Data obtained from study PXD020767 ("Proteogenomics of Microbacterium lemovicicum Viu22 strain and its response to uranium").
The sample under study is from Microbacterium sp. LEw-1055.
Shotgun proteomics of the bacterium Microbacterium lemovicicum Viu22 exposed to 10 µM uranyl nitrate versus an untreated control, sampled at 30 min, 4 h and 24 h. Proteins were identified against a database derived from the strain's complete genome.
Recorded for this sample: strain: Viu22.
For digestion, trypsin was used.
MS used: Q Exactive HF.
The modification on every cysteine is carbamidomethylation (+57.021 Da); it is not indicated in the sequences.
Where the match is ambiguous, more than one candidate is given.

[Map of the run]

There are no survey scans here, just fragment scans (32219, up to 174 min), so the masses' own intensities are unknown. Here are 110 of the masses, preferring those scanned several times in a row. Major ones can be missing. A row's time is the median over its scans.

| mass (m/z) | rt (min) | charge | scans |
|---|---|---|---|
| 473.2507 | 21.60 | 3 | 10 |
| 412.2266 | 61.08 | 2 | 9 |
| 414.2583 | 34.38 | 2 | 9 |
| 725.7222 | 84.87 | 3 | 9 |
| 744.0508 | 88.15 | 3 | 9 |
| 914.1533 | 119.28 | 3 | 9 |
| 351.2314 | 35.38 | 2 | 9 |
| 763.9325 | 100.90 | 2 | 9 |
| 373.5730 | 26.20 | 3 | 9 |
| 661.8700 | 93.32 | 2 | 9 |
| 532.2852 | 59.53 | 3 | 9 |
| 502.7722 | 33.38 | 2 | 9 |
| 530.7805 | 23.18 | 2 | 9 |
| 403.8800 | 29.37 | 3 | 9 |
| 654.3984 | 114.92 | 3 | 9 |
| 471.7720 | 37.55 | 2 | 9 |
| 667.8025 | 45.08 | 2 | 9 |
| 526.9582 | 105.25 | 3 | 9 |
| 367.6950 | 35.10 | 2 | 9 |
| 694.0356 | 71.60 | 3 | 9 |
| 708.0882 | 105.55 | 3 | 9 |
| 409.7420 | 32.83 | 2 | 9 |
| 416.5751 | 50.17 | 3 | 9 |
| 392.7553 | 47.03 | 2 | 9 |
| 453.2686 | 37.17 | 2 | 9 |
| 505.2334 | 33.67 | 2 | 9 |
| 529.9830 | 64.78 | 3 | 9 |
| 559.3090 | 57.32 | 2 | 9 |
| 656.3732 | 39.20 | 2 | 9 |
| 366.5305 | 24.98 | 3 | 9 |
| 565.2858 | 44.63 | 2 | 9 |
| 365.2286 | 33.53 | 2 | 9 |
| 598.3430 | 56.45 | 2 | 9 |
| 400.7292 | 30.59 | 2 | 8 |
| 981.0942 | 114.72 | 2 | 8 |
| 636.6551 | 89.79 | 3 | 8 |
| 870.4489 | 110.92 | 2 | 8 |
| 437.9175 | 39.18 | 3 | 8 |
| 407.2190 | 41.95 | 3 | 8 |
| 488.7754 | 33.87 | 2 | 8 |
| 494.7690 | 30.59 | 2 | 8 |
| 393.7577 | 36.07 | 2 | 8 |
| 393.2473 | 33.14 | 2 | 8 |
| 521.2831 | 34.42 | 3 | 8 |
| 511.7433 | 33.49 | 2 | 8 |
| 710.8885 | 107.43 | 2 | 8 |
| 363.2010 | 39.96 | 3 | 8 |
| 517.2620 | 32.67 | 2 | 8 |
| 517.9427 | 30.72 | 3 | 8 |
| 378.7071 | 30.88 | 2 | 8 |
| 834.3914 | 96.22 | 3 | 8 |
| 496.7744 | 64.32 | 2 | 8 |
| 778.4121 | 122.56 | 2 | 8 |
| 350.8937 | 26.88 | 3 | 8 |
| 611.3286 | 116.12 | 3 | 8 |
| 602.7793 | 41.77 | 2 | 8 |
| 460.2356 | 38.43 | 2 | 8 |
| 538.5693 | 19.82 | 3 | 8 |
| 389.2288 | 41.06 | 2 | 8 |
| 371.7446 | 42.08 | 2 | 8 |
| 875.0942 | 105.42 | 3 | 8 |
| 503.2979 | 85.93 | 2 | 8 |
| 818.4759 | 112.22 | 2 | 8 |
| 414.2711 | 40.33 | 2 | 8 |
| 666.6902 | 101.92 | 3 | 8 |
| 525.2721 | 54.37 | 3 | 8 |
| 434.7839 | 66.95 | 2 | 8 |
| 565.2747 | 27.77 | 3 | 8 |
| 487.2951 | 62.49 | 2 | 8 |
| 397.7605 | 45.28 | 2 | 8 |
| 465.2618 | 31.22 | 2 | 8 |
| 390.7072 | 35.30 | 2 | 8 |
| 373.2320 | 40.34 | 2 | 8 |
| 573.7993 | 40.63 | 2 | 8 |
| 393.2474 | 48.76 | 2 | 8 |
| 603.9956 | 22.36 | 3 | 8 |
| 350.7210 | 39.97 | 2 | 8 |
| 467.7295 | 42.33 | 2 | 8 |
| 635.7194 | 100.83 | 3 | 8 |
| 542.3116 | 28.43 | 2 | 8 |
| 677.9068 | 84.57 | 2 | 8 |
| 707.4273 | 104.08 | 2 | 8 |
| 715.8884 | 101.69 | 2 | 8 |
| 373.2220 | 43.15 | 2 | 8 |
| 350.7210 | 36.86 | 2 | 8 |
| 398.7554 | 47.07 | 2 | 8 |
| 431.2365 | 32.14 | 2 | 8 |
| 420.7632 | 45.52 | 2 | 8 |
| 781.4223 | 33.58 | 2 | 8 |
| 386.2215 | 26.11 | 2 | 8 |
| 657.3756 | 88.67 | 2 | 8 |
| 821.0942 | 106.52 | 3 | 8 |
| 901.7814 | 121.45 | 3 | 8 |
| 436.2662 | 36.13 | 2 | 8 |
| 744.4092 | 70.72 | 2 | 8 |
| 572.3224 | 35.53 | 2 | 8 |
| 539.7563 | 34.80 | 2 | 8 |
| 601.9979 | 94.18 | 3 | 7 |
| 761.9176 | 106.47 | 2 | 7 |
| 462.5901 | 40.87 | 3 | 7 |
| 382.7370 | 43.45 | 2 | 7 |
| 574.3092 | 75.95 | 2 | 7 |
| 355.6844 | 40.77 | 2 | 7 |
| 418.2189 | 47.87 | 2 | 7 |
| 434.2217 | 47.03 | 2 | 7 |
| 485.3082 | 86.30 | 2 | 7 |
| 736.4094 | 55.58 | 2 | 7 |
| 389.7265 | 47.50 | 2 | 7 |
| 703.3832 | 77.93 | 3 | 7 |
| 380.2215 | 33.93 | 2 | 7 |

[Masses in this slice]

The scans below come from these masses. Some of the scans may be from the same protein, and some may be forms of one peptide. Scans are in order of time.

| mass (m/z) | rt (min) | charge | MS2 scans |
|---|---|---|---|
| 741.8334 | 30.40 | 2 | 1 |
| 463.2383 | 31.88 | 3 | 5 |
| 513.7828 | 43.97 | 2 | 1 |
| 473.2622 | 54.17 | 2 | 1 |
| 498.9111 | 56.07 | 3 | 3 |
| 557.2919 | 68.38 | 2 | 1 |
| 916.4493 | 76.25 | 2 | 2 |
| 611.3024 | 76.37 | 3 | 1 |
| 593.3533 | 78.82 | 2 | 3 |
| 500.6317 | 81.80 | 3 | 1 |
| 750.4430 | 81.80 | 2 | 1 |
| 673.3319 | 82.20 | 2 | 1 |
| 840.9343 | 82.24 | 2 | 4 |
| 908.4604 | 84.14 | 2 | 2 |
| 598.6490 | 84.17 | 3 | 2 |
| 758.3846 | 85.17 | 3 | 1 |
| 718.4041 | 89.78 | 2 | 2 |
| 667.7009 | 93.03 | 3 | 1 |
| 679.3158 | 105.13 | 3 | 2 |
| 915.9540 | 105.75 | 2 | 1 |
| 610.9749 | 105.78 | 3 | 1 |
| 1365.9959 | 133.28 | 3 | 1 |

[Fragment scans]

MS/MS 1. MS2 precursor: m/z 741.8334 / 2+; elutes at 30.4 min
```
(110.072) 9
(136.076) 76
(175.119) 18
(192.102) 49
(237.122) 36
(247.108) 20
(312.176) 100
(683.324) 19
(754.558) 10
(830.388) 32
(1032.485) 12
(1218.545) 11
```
Peptide call: YTADTTFAANDHR
Conf.: near certain
Assigned peaks:
```
(110.072) 9 immonium H
(136.076) 76 immonium Y
(175.119) 18 y1
(192.102) 49 ?
(237.122) 36 a2
(247.108) 20 b2-H2O
(312.176) 100 y2
(683.324) 19 y6
(754.558) 10 ?
(830.388) 32 y7
(1032.485) 12 y9
(1218.545) 11 y11
```

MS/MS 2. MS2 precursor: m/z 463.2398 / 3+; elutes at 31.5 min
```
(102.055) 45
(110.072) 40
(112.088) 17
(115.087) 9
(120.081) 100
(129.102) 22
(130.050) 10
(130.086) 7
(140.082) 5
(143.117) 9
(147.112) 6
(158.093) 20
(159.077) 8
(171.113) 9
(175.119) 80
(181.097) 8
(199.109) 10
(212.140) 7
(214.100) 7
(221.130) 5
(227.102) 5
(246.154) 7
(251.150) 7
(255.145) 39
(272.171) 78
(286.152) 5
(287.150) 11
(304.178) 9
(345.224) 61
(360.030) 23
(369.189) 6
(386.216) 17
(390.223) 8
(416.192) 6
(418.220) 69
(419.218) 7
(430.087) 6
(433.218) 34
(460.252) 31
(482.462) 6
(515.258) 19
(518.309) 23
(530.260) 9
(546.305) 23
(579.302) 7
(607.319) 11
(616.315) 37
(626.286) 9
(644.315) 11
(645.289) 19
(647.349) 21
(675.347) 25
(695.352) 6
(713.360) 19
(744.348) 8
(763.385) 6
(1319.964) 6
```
Peptide call: FRELEPTENPR
Conf.: very likely
Assigned peaks:
```
(102.055) 45 immonium E
(110.072) 40 ?
(112.088) 17 immonium R-NH3
(115.087) 9 ?
(120.081) 100 immonium F
(129.102) 22 ?
(130.050) 10 ?
(130.086) 7 ?
(140.082) 5 ?
(143.117) 9 ?
(147.112) 6 ?
(158.093) 20 y1-NH3
(159.077) 8 ?
(171.113) 9 PT-CO internal
(175.119) 80 y1
(181.097) 8 PT-H2O internal
(199.109) 10 PT internal
(212.140) 7 ?
(214.100) 7 ?
(221.130) 5 ?
(227.102) 5 EP internal
(246.154) 7 ?
(251.150) 7 ?
(255.145) 39 y2-NH3
(272.171) 78 y2
(286.152) 5 RE internal
(287.150) 11 b2-NH3
(304.178) 9 b2
(345.224) 61 ?
(360.030) 23 ?
(369.189) 6 y3-NH3
(386.216) 17 y3
(390.223) 8 ?
(416.192) 6 b3-NH3
(418.220) 69 ?
(419.218) 7 ?
(430.087) 6 ?
(433.218) 34 b3
(460.252) 31 ?
(482.462) 6 ?
(515.258) 19 y4
(518.309) 23 a4
(530.260) 9 ?
(546.305) 23 b4
(579.302) 7 ?
(607.319) 11 ?
(616.315) 37 ?
(626.286) 9 ?
(644.315) 11 ?
(645.289) 19 ?
(647.349) 21 a5
(675.347) 25 b5
(695.352) 6 y6-H2O
(713.360) 19 y6
(744.348) 8 ?
(763.385) 6 ?
(1319.964) 6 ?
```

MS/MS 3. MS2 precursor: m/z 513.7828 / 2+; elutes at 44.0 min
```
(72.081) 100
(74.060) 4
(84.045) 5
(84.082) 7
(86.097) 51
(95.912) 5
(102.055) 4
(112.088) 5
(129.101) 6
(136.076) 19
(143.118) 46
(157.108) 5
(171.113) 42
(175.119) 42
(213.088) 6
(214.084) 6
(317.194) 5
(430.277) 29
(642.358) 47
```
Peptide call: VAVDPDLAAR
Conf.: near certain
Assigned peaks:
```
(72.081) 100 immonium V
(74.060) 4 ?
(84.045) 5 ?
(84.082) 7 ?
(86.097) 51 immonium L/I
(95.912) 5 ?
(102.055) 4 ?
(112.088) 5 immonium R-NH3
(129.101) 6 ?
(136.076) 19 ?
(143.118) 46 a2
(157.108) 5 y1-H2O
(171.113) 42 b2
(175.119) 42 y1
(213.088) 6 DP internal
(214.084) 6 ?
(317.194) 5 y3
(430.277) 29 y4
(642.358) 47 y6
```

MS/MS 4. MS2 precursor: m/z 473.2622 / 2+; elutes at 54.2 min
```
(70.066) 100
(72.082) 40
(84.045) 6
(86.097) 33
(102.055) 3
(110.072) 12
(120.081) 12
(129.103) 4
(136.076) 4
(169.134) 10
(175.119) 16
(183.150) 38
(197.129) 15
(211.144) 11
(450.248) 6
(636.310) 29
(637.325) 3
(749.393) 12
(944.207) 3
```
Peptide call: VPLGEAFGR
Conf.: near certain
Assigned peaks:
```
(70.066) 100 immonium P
(72.082) 40 immonium V
(84.045) 6 immonium E-H2O
(86.097) 33 immonium L/I
(102.055) 3 immonium E
(110.072) 12 ?
(120.081) 12 immonium F
(129.103) 4 ?
(136.076) 4 ?
(169.134) 10 a2
(175.119) 16 y1
(183.150) 38 PL-CO internal
(197.129) 15 b2
(211.144) 11 PL internal
(450.248) 6 y4
(636.310) 29 y6
(637.325) 3 ?
(749.393) 12 y7
(944.207) 3 ?
```

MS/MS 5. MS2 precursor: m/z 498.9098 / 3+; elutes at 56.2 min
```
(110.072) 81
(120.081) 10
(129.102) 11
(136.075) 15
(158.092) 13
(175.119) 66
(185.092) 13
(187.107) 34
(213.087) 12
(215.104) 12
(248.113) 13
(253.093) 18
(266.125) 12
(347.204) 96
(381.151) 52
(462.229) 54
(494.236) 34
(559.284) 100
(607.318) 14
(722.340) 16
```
Peptide call: GAHDLLDVDPDATR
Conf.: near certain
Assigned peaks:
```
(110.072) 81 immonium H
(120.081) 10 ?
(129.102) 11 ?
(136.075) 15 ?
(158.092) 13 y1-NH3
(175.119) 66 y1
(185.092) 13 DP-CO internal
(187.107) 34 DV-CO internal
(213.087) 12 DP internal
(215.104) 12 DV internal
(248.113) 13 b3-H2O
(253.093) 18 HD internal
(266.125) 12 b3
(347.204) 96 y3
(381.151) 52 b4
(462.229) 54 y4
(494.236) 34 b5
(559.284) 100 y5
(607.318) 14 b6
(722.340) 16 b7
```

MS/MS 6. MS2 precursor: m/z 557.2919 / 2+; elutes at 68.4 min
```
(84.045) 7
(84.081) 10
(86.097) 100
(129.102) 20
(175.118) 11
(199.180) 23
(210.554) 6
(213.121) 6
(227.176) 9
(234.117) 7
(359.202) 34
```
Peptide call: KLSSHDRDR
Conf.: toss-up
Protein: Cytochrome c oxidase assembly protein (F6W70_12855, A0AAD3X0X0, Microbacterium maritypicum), if the peptide is right
Assigned peaks:
```
(84.045) 7 ?
(84.081) 10 immonium K-NH3
(86.097) 100 immonium L/I
(129.102) 20 ?
(175.118) 11 y1
(199.180) 23 ?
(210.554) 6 ?
(213.121) 6 ?
(227.176) 9 ?
(234.117) 7 ?
(359.202) 34 ?
```

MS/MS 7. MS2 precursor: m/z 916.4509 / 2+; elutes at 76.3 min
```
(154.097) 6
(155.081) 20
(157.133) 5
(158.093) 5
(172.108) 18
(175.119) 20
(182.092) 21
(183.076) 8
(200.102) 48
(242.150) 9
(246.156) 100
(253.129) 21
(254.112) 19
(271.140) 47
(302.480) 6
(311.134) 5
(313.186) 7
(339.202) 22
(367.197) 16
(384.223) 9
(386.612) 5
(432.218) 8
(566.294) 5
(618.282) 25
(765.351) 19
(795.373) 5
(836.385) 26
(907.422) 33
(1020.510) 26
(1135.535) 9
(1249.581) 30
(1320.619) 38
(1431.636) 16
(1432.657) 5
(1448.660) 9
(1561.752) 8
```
Peptide call: QAALQANDLAAFGEADAR
Conf.: near certain
Assigned peaks:
```
(154.097) 6 ?
(155.081) 20 ?
(157.133) 5 ?
(158.093) 5 y1-NH3
(172.108) 18 a2
(175.119) 20 y1
(182.092) 21 b2-H2O
(183.076) 8 b2-NH3
(200.102) 48 b2
(242.150) 9 LQ internal
(246.156) 100 y2
(253.129) 21 b3-H2O
(254.112) 19 b3-NH3
(271.140) 47 b3
(302.480) 6 ?
(311.134) 5 ?
(313.186) 7 ALQ internal
(339.202) 22 ?
(367.197) 16 b4-NH3
(384.223) 9 b4
(386.612) 5 ?
(432.218) 8 y4
(566.294) 5 b6-NH3
(618.282) 25 y6
(765.351) 19 y7
(795.373) 5 ?
(836.385) 26 y8
(907.422) 33 y9
(1020.510) 26 y10
(1135.535) 9 y11
(1249.581) 30 y12
(1320.619) 38 y13
(1431.636) 16 y14-NH3
(1432.657) 5 ?
(1448.660) 9 y14
(1561.752) 8 y15
```

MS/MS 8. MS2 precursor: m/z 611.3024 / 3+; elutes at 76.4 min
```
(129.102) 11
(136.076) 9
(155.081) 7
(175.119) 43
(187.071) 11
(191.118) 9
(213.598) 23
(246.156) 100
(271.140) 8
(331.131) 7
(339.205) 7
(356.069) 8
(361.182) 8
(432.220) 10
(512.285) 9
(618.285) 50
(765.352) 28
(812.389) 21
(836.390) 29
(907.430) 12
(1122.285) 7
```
The same neutral mass as scan 7, at another charge and at about the same time. Recurring here: scan 7's b3, y1, y2, y4, y6, y7, y8 and y9.
Peptide call: QAALQANDLAAFGEADAR
Conf.: near certain
Assigned peaks:
```
(129.102) 11 ?
(136.076) 9 ?
(155.081) 7 ?
(175.119) 43 y1
(187.071) 11 GE internal
(191.118) 9 ?
(213.598) 23 ?
(246.156) 100 y2
(271.140) 8 b3
(331.131) 7 ?
(339.205) 7 ?
(356.069) 8 ?
(361.182) 8 y3
(432.220) 10 y4
(512.285) 9 b5
(618.285) 50 y6
(765.352) 28 y7
(812.389) 21 b8
(836.390) 29 y8
(907.430) 12 y9
(1122.285) 7 ?
```

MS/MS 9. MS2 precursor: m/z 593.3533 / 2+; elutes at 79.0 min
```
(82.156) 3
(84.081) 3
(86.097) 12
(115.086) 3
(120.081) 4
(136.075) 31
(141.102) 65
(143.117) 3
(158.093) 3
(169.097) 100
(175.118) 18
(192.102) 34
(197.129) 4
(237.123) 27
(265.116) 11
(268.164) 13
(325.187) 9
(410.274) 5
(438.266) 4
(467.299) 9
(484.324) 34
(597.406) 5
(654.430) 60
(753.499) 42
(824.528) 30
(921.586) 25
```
Peptide call: YTPAVGLPVLR
Conf.: near certain
Assigned peaks:
```
(82.156) 3 ?
(84.081) 3 ?
(86.097) 12 immonium L/I
(115.086) 3 ?
(120.081) 4 ?
(136.075) 31 immonium Y
(141.102) 65 PA-CO internal
(143.117) 3 ?
(158.093) 3 y1-NH3
(169.097) 100 PA internal
(175.118) 18 y1
(192.102) 34 ?
(197.129) 4 PV internal
(237.123) 27 a2
(265.116) 11 b2
(268.164) 13 PAV internal
(325.187) 9 PAVG internal
(410.274) 5 ?
(438.266) 4 ?
(467.299) 9 y4-NH3
(484.324) 34 y4
(597.406) 5 y5
(654.430) 60 y6
(753.499) 42 y7
(824.528) 30 y8
(921.586) 25 y9
```

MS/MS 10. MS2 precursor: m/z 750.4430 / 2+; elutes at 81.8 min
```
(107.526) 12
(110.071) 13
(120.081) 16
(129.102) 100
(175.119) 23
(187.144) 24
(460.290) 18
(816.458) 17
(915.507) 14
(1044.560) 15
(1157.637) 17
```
Peptide call: TLKLEVLQDALTR
Conf.: very likely
Assigned peaks:
```
(107.526) 12 ?
(110.071) 13 ?
(120.081) 16 ?
(129.102) 100 ?
(175.119) 23 y1
(187.144) 24 a2
(460.290) 18 y4
(816.458) 17 y7
(915.507) 14 ?
(1044.560) 15 y9
(1157.637) 17 y10
```

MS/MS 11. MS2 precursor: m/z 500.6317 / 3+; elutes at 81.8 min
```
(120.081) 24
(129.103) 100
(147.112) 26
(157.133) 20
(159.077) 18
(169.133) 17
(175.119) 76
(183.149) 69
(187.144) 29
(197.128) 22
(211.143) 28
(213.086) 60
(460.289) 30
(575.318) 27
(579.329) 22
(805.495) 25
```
Peptide call: TLKLEVLQDALTR
Conf.: very likely
Assigned peaks:
```
(120.081) 24 ?
(129.103) 100 ?
(147.112) 26 ?
(157.133) 20 ?
(159.077) 18 ?
(169.133) 17 ?
(175.119) 76 y1
(183.149) 69 ?
(187.144) 29 a2
(197.128) 22 b2-H2O
(211.143) 28 ?
(213.086) 60 ?
(460.289) 30 y4
(575.318) 27 y5
(579.329) 22 y10++
(805.495) 25 ?
```

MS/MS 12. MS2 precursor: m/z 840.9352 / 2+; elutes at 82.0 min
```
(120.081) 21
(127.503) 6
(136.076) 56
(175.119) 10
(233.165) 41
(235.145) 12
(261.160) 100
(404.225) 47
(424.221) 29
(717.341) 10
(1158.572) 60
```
Peptide call: LFYVPGSSLPTDGATR
Conf.: very likely
Assigned peaks:
```
(120.081) 21 immonium F
(127.503) 6 ?
(136.076) 56 immonium Y
(175.119) 10 y1
(233.165) 41 a2
(235.145) 12 ?
(261.160) 100 b2
(404.225) 47 y4
(424.221) 29 b3
(717.341) 10 ?
(1158.572) 60 y12
```

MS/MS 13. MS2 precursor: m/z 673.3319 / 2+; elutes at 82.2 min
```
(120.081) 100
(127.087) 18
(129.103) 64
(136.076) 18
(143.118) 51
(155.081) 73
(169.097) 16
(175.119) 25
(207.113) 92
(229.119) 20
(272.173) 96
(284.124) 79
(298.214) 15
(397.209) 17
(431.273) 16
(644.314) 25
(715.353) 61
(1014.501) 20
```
Peptide call: SFPGEIAGWEPR
Conf.: very likely
Assigned peaks:
```
(120.081) 100 immonium F
(127.087) 18 PG-CO internal
(129.103) 64 ?
(136.076) 18 ?
(143.118) 51 ?
(155.081) 73 PG internal
(169.097) 16 ?
(175.119) 25 y1
(207.113) 92 a2
(229.119) 20 ?
(272.173) 96 y2
(284.124) 79 PGE internal
(298.214) 15 ?
(397.209) 17 PGEI internal
(431.273) 16 ?
(644.314) 25 y5
(715.353) 61 y6
(1014.501) 20 y9
```

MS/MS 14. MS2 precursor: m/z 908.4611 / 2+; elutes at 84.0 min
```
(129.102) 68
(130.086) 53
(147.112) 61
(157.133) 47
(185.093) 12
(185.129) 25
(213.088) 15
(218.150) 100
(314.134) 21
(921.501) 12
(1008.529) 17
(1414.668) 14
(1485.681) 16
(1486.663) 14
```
Peptide call: IAPDTFYSPTEAVAIAK, carrying a sodium ion in place of a proton (+21.982 Da) at an undetermined site
Conf.: toss-up
Assigned peaks:
```
(129.102) 68 y1-H2O
(130.086) 53 y1-NH3
(147.112) 61 y1
(157.133) 47 a2
(185.093) 12 SP internal
(185.129) 25 b2
(213.088) 15 PD internal
(218.150) 100 y2
(314.134) 21 PDT internal
(921.501) 12 y9
(1008.529) 17 y10
(1414.668) 14 b13
(1485.681) 16 b14
(1486.663) 14 ?
```

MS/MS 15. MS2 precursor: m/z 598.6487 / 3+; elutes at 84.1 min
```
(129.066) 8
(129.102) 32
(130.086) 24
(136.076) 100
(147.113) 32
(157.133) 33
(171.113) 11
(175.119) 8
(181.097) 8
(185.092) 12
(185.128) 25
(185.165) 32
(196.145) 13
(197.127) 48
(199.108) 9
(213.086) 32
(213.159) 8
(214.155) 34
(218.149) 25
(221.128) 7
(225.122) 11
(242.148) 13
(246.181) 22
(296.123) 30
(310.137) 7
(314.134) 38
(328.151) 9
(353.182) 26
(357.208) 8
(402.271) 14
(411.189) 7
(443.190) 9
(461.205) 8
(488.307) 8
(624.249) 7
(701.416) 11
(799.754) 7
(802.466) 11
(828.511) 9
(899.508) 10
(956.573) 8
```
Peptide call: IAPDTFYSPTEAVAIAK
Conf.: likely
Could also be: VAPDTFYTPTEAVALAK, long shot
Assigned peaks, taking the likeliest candidate:
```
(129.066) 8 ?
(129.102) 32 y1-H2O
(130.086) 24 y1-NH3
(136.076) 100 immonium Y
(147.113) 32 y1
(157.133) 33 a2
(171.113) 11 ?
(175.119) 8 ?
(181.097) 8 ?
(185.092) 12 ?
(185.128) 25 b2
(185.165) 32 ?
(196.145) 13 ?
(197.127) 48 ?
(199.108) 9 ?
(213.086) 32 ?
(213.159) 8 ?
(214.155) 34 ?
(218.149) 25 y2
(221.128) 7 ?
(225.122) 11 ?
(242.148) 13 AVA internal
(246.181) 22 ?
(296.123) 30 PDT-H2O internal
(310.137) 7 PTE-H2O internal
(314.134) 38 PDT internal
(328.151) 9 PTE internal
(353.182) 26 ?
(357.208) 8 ?
(402.271) 14 y4
(411.189) 7 ?
(443.190) 9 ?
(461.205) 8 PDTF internal
(488.307) 8 ?
(624.249) 7 ?
(701.416) 11 y7
(799.754) 7 ?
(802.466) 11 y8
(828.511) 9 ?
(899.508) 10 y9
(956.573) 8 ?
```

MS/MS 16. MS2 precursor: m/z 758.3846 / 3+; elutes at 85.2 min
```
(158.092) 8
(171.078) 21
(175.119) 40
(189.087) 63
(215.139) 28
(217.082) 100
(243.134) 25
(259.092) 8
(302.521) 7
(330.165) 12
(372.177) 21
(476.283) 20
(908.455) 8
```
Peptide call: SEIEEIANNAVRDNLEVTTR
Conf.: toss-up
Assigned peaks:
```
(158.092) 8 y1-NH3
(171.078) 21 ?
(175.119) 40 y1
(189.087) 63 a2
(215.139) 28 EI-CO internal
(217.082) 100 b2
(243.134) 25 EI internal
(259.092) 8 EE internal
(302.521) 7 ?
(330.165) 12 b3
(372.177) 21 EIE internal
(476.283) 20 y4
(908.455) 8 ?
```

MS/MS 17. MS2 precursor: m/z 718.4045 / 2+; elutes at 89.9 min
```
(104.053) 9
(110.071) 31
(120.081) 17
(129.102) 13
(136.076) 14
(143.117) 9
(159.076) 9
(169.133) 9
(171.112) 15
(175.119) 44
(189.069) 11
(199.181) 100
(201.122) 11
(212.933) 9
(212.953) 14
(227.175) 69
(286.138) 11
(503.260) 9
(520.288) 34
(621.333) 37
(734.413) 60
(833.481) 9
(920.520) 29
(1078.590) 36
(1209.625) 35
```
Peptide call: ILMGTSVLTPTFR
Conf.: near certain
Assigned peaks:
```
(104.053) 9 immonium M
(110.071) 31 ?
(120.081) 17 immonium F
(129.102) 13 ?
(136.076) 14 ?
(143.117) 9 ?
(159.076) 9 GT internal
(169.133) 9 ?
(171.112) 15 ?
(175.119) 44 y1
(189.069) 11 MG internal
(199.181) 100 a2
(201.122) 11 ?
(212.933) 9 ?
(212.953) 14 ?
(227.175) 69 b2
(286.138) 11 ?
(503.260) 9 y4-NH3
(520.288) 34 y4
(621.333) 37 y5
(734.413) 60 y6
(833.481) 9 y7
(920.520) 29 y8
(1078.590) 36 y10
(1209.625) 35 y11
```

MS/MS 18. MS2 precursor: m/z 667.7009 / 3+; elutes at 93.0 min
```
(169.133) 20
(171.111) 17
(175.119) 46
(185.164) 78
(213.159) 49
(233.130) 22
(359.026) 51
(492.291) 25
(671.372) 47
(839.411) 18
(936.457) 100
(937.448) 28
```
Peptide call: VITKDNPLLAPTMDFIGR
Conf.: very likely
Assigned peaks:
```
(169.133) 20 ?
(171.111) 17 IG internal
(175.119) 46 y1
(185.164) 78 a2
(213.159) 49 b2
(233.130) 22 ?
(359.026) 51 ?
(492.291) 25 y4
(671.372) 47 b6
(839.411) 18 y7
(936.457) 100 y8
(937.448) 28 ?
```

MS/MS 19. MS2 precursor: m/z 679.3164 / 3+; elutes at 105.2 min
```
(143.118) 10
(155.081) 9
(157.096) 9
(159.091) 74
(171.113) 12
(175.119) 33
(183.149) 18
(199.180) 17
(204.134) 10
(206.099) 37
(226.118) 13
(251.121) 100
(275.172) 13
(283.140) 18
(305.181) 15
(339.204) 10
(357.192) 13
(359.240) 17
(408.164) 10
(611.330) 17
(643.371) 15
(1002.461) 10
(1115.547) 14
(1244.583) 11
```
Peptide call: MFELDGVELEFDHDALR
Conf.: very likely
Assigned peaks:
```
(143.118) 10 ?
(155.081) 9 ?
(157.096) 9 GV internal
(159.091) 74 ?
(171.113) 12 ?
(175.119) 33 y1
(183.149) 18 ?
(199.180) 17 ?
(204.134) 10 ?
(206.099) 37 ?
(226.118) 13 ?
(251.121) 100 a2
(275.172) 13 ?
(283.140) 18 ?
(305.181) 15 ?
(339.204) 10 ?
(357.192) 13 ?
(359.240) 17 y3
(408.164) 10 b3
(611.330) 17 y5
(643.371) 15 ?
(1002.461) 10 y8
(1115.547) 14 y9
(1244.583) 11 y10
```

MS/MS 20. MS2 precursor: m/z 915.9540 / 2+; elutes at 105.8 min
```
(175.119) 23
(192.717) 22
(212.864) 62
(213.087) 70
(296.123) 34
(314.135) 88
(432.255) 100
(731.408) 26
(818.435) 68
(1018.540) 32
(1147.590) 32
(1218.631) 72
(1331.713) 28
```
Peptide call: ADPDTLAETVSAIDASVR
Conf.: very likely
Assigned peaks:
```
(175.119) 23 y1
(192.717) 22 ?
(212.864) 62 ?
(213.087) 70 DP internal
(296.123) 34 PDT-H2O internal
(314.135) 88 PDT internal
(432.255) 100 y4
(731.408) 26 y7
(818.435) 68 y8
(1018.540) 32 y10
(1147.590) 32 y11
(1218.631) 72 y12
(1331.713) 28 y13
```

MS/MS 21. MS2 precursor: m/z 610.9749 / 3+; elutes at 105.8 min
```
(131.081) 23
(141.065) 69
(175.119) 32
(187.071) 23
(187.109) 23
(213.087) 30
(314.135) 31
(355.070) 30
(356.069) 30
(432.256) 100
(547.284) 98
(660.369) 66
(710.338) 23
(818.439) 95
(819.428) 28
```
Same neutral mass as scan 20, in a different charge state and at about the same time. Recurring here: that scan's y1, y4 and y8.
Peptide call: ADPDTLAETVSAIDASVR
Conf.: very likely
Assigned peaks:
```
(131.081) 23 ?
(141.065) 69 ?
(175.119) 32 y1
(187.071) 23 b2
(187.109) 23 VS internal
(213.087) 30 DP internal
(314.135) 31 PDT internal
(355.070) 30 ?
(356.069) 30 ?
(432.256) 100 y4
(547.284) 98 y5
(660.369) 66 y6
(710.338) 23 ?
(818.439) 95 y8
(819.428) 28 ?
```

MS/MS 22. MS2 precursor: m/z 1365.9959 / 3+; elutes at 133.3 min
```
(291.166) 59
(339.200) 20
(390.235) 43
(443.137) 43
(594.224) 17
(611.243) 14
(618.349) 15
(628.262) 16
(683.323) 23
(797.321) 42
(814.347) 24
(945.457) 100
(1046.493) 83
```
Peptide call: NGNDQVWPQILSSPAAPIVDEEVFSADAVTPDDDIVSGK
Conf.: toss-up
Assigned peaks:
```
(291.166) 59 y3
(339.200) 20 PQI internal
(390.235) 43 y4
(443.137) 43 ?
(594.224) 17 ?
(611.243) 14 b6-NH3
(618.349) 15 y6
(628.262) 16 b6
(683.323) 23 PIVDEE internal
(797.321) 42 b7-NH3
(814.347) 24 b7
(945.457) 100 y9
(1046.493) 83 y10
```

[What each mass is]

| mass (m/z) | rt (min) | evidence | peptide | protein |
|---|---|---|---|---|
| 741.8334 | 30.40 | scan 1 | YTADTTFAANDHR | - |
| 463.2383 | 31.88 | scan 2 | FRELEPTENPR | - |
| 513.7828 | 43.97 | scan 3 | VAVDPDLAAR | - |
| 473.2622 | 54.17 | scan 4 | VPLGEAFGR | - |
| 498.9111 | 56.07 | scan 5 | GAHDLLDVDPDATR | - |
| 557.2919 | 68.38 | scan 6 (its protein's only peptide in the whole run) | KLSSHDRDR (uncertain) | Cytochrome c oxidase assembly protein (A0AAD3X0X0), if the peptide is right (rests on one peptide) |
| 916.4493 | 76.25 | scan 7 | QAALQANDLAAFGEADAR | - |
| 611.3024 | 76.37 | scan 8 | QAALQANDLAAFGEADAR | - |
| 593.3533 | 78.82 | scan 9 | YTPAVGLPVLR | - |
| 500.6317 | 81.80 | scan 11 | TLKLEVLQDALTR | - |
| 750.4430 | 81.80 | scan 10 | TLKLEVLQDALTR | - |
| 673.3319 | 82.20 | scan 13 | SFPGEIAGWEPR | - |
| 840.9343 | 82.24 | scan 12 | LFYVPGSSLPTDGATR | - |
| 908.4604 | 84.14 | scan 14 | IAPDTFYSPTEAVAIAK, carrying a sodium ion in place of a proton (+21.982 Da) at an undetermined site (only a guess) | - |
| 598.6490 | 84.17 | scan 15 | IAPDTFYSPTEAVAIAK (uncertain) | - |
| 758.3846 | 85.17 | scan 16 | SEIEEIANNAVRDNLEVTTR (uncertain) | - |
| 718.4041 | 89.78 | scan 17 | ILMGTSVLTPTFR | - |
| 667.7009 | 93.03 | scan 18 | VITKDNPLLAPTMDFIGR | - |
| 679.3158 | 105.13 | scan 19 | MFELDGVELEFDHDALR | - |
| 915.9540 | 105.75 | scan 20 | ADPDTLAETVSAIDASVR | - |
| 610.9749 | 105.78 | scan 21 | ADPDTLAETVSAIDASVR | - |
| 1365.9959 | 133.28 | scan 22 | NGNDQVWPQILSSPAAPIVDEEVFSADAVTPDDDIVSGK (uncertain) | - |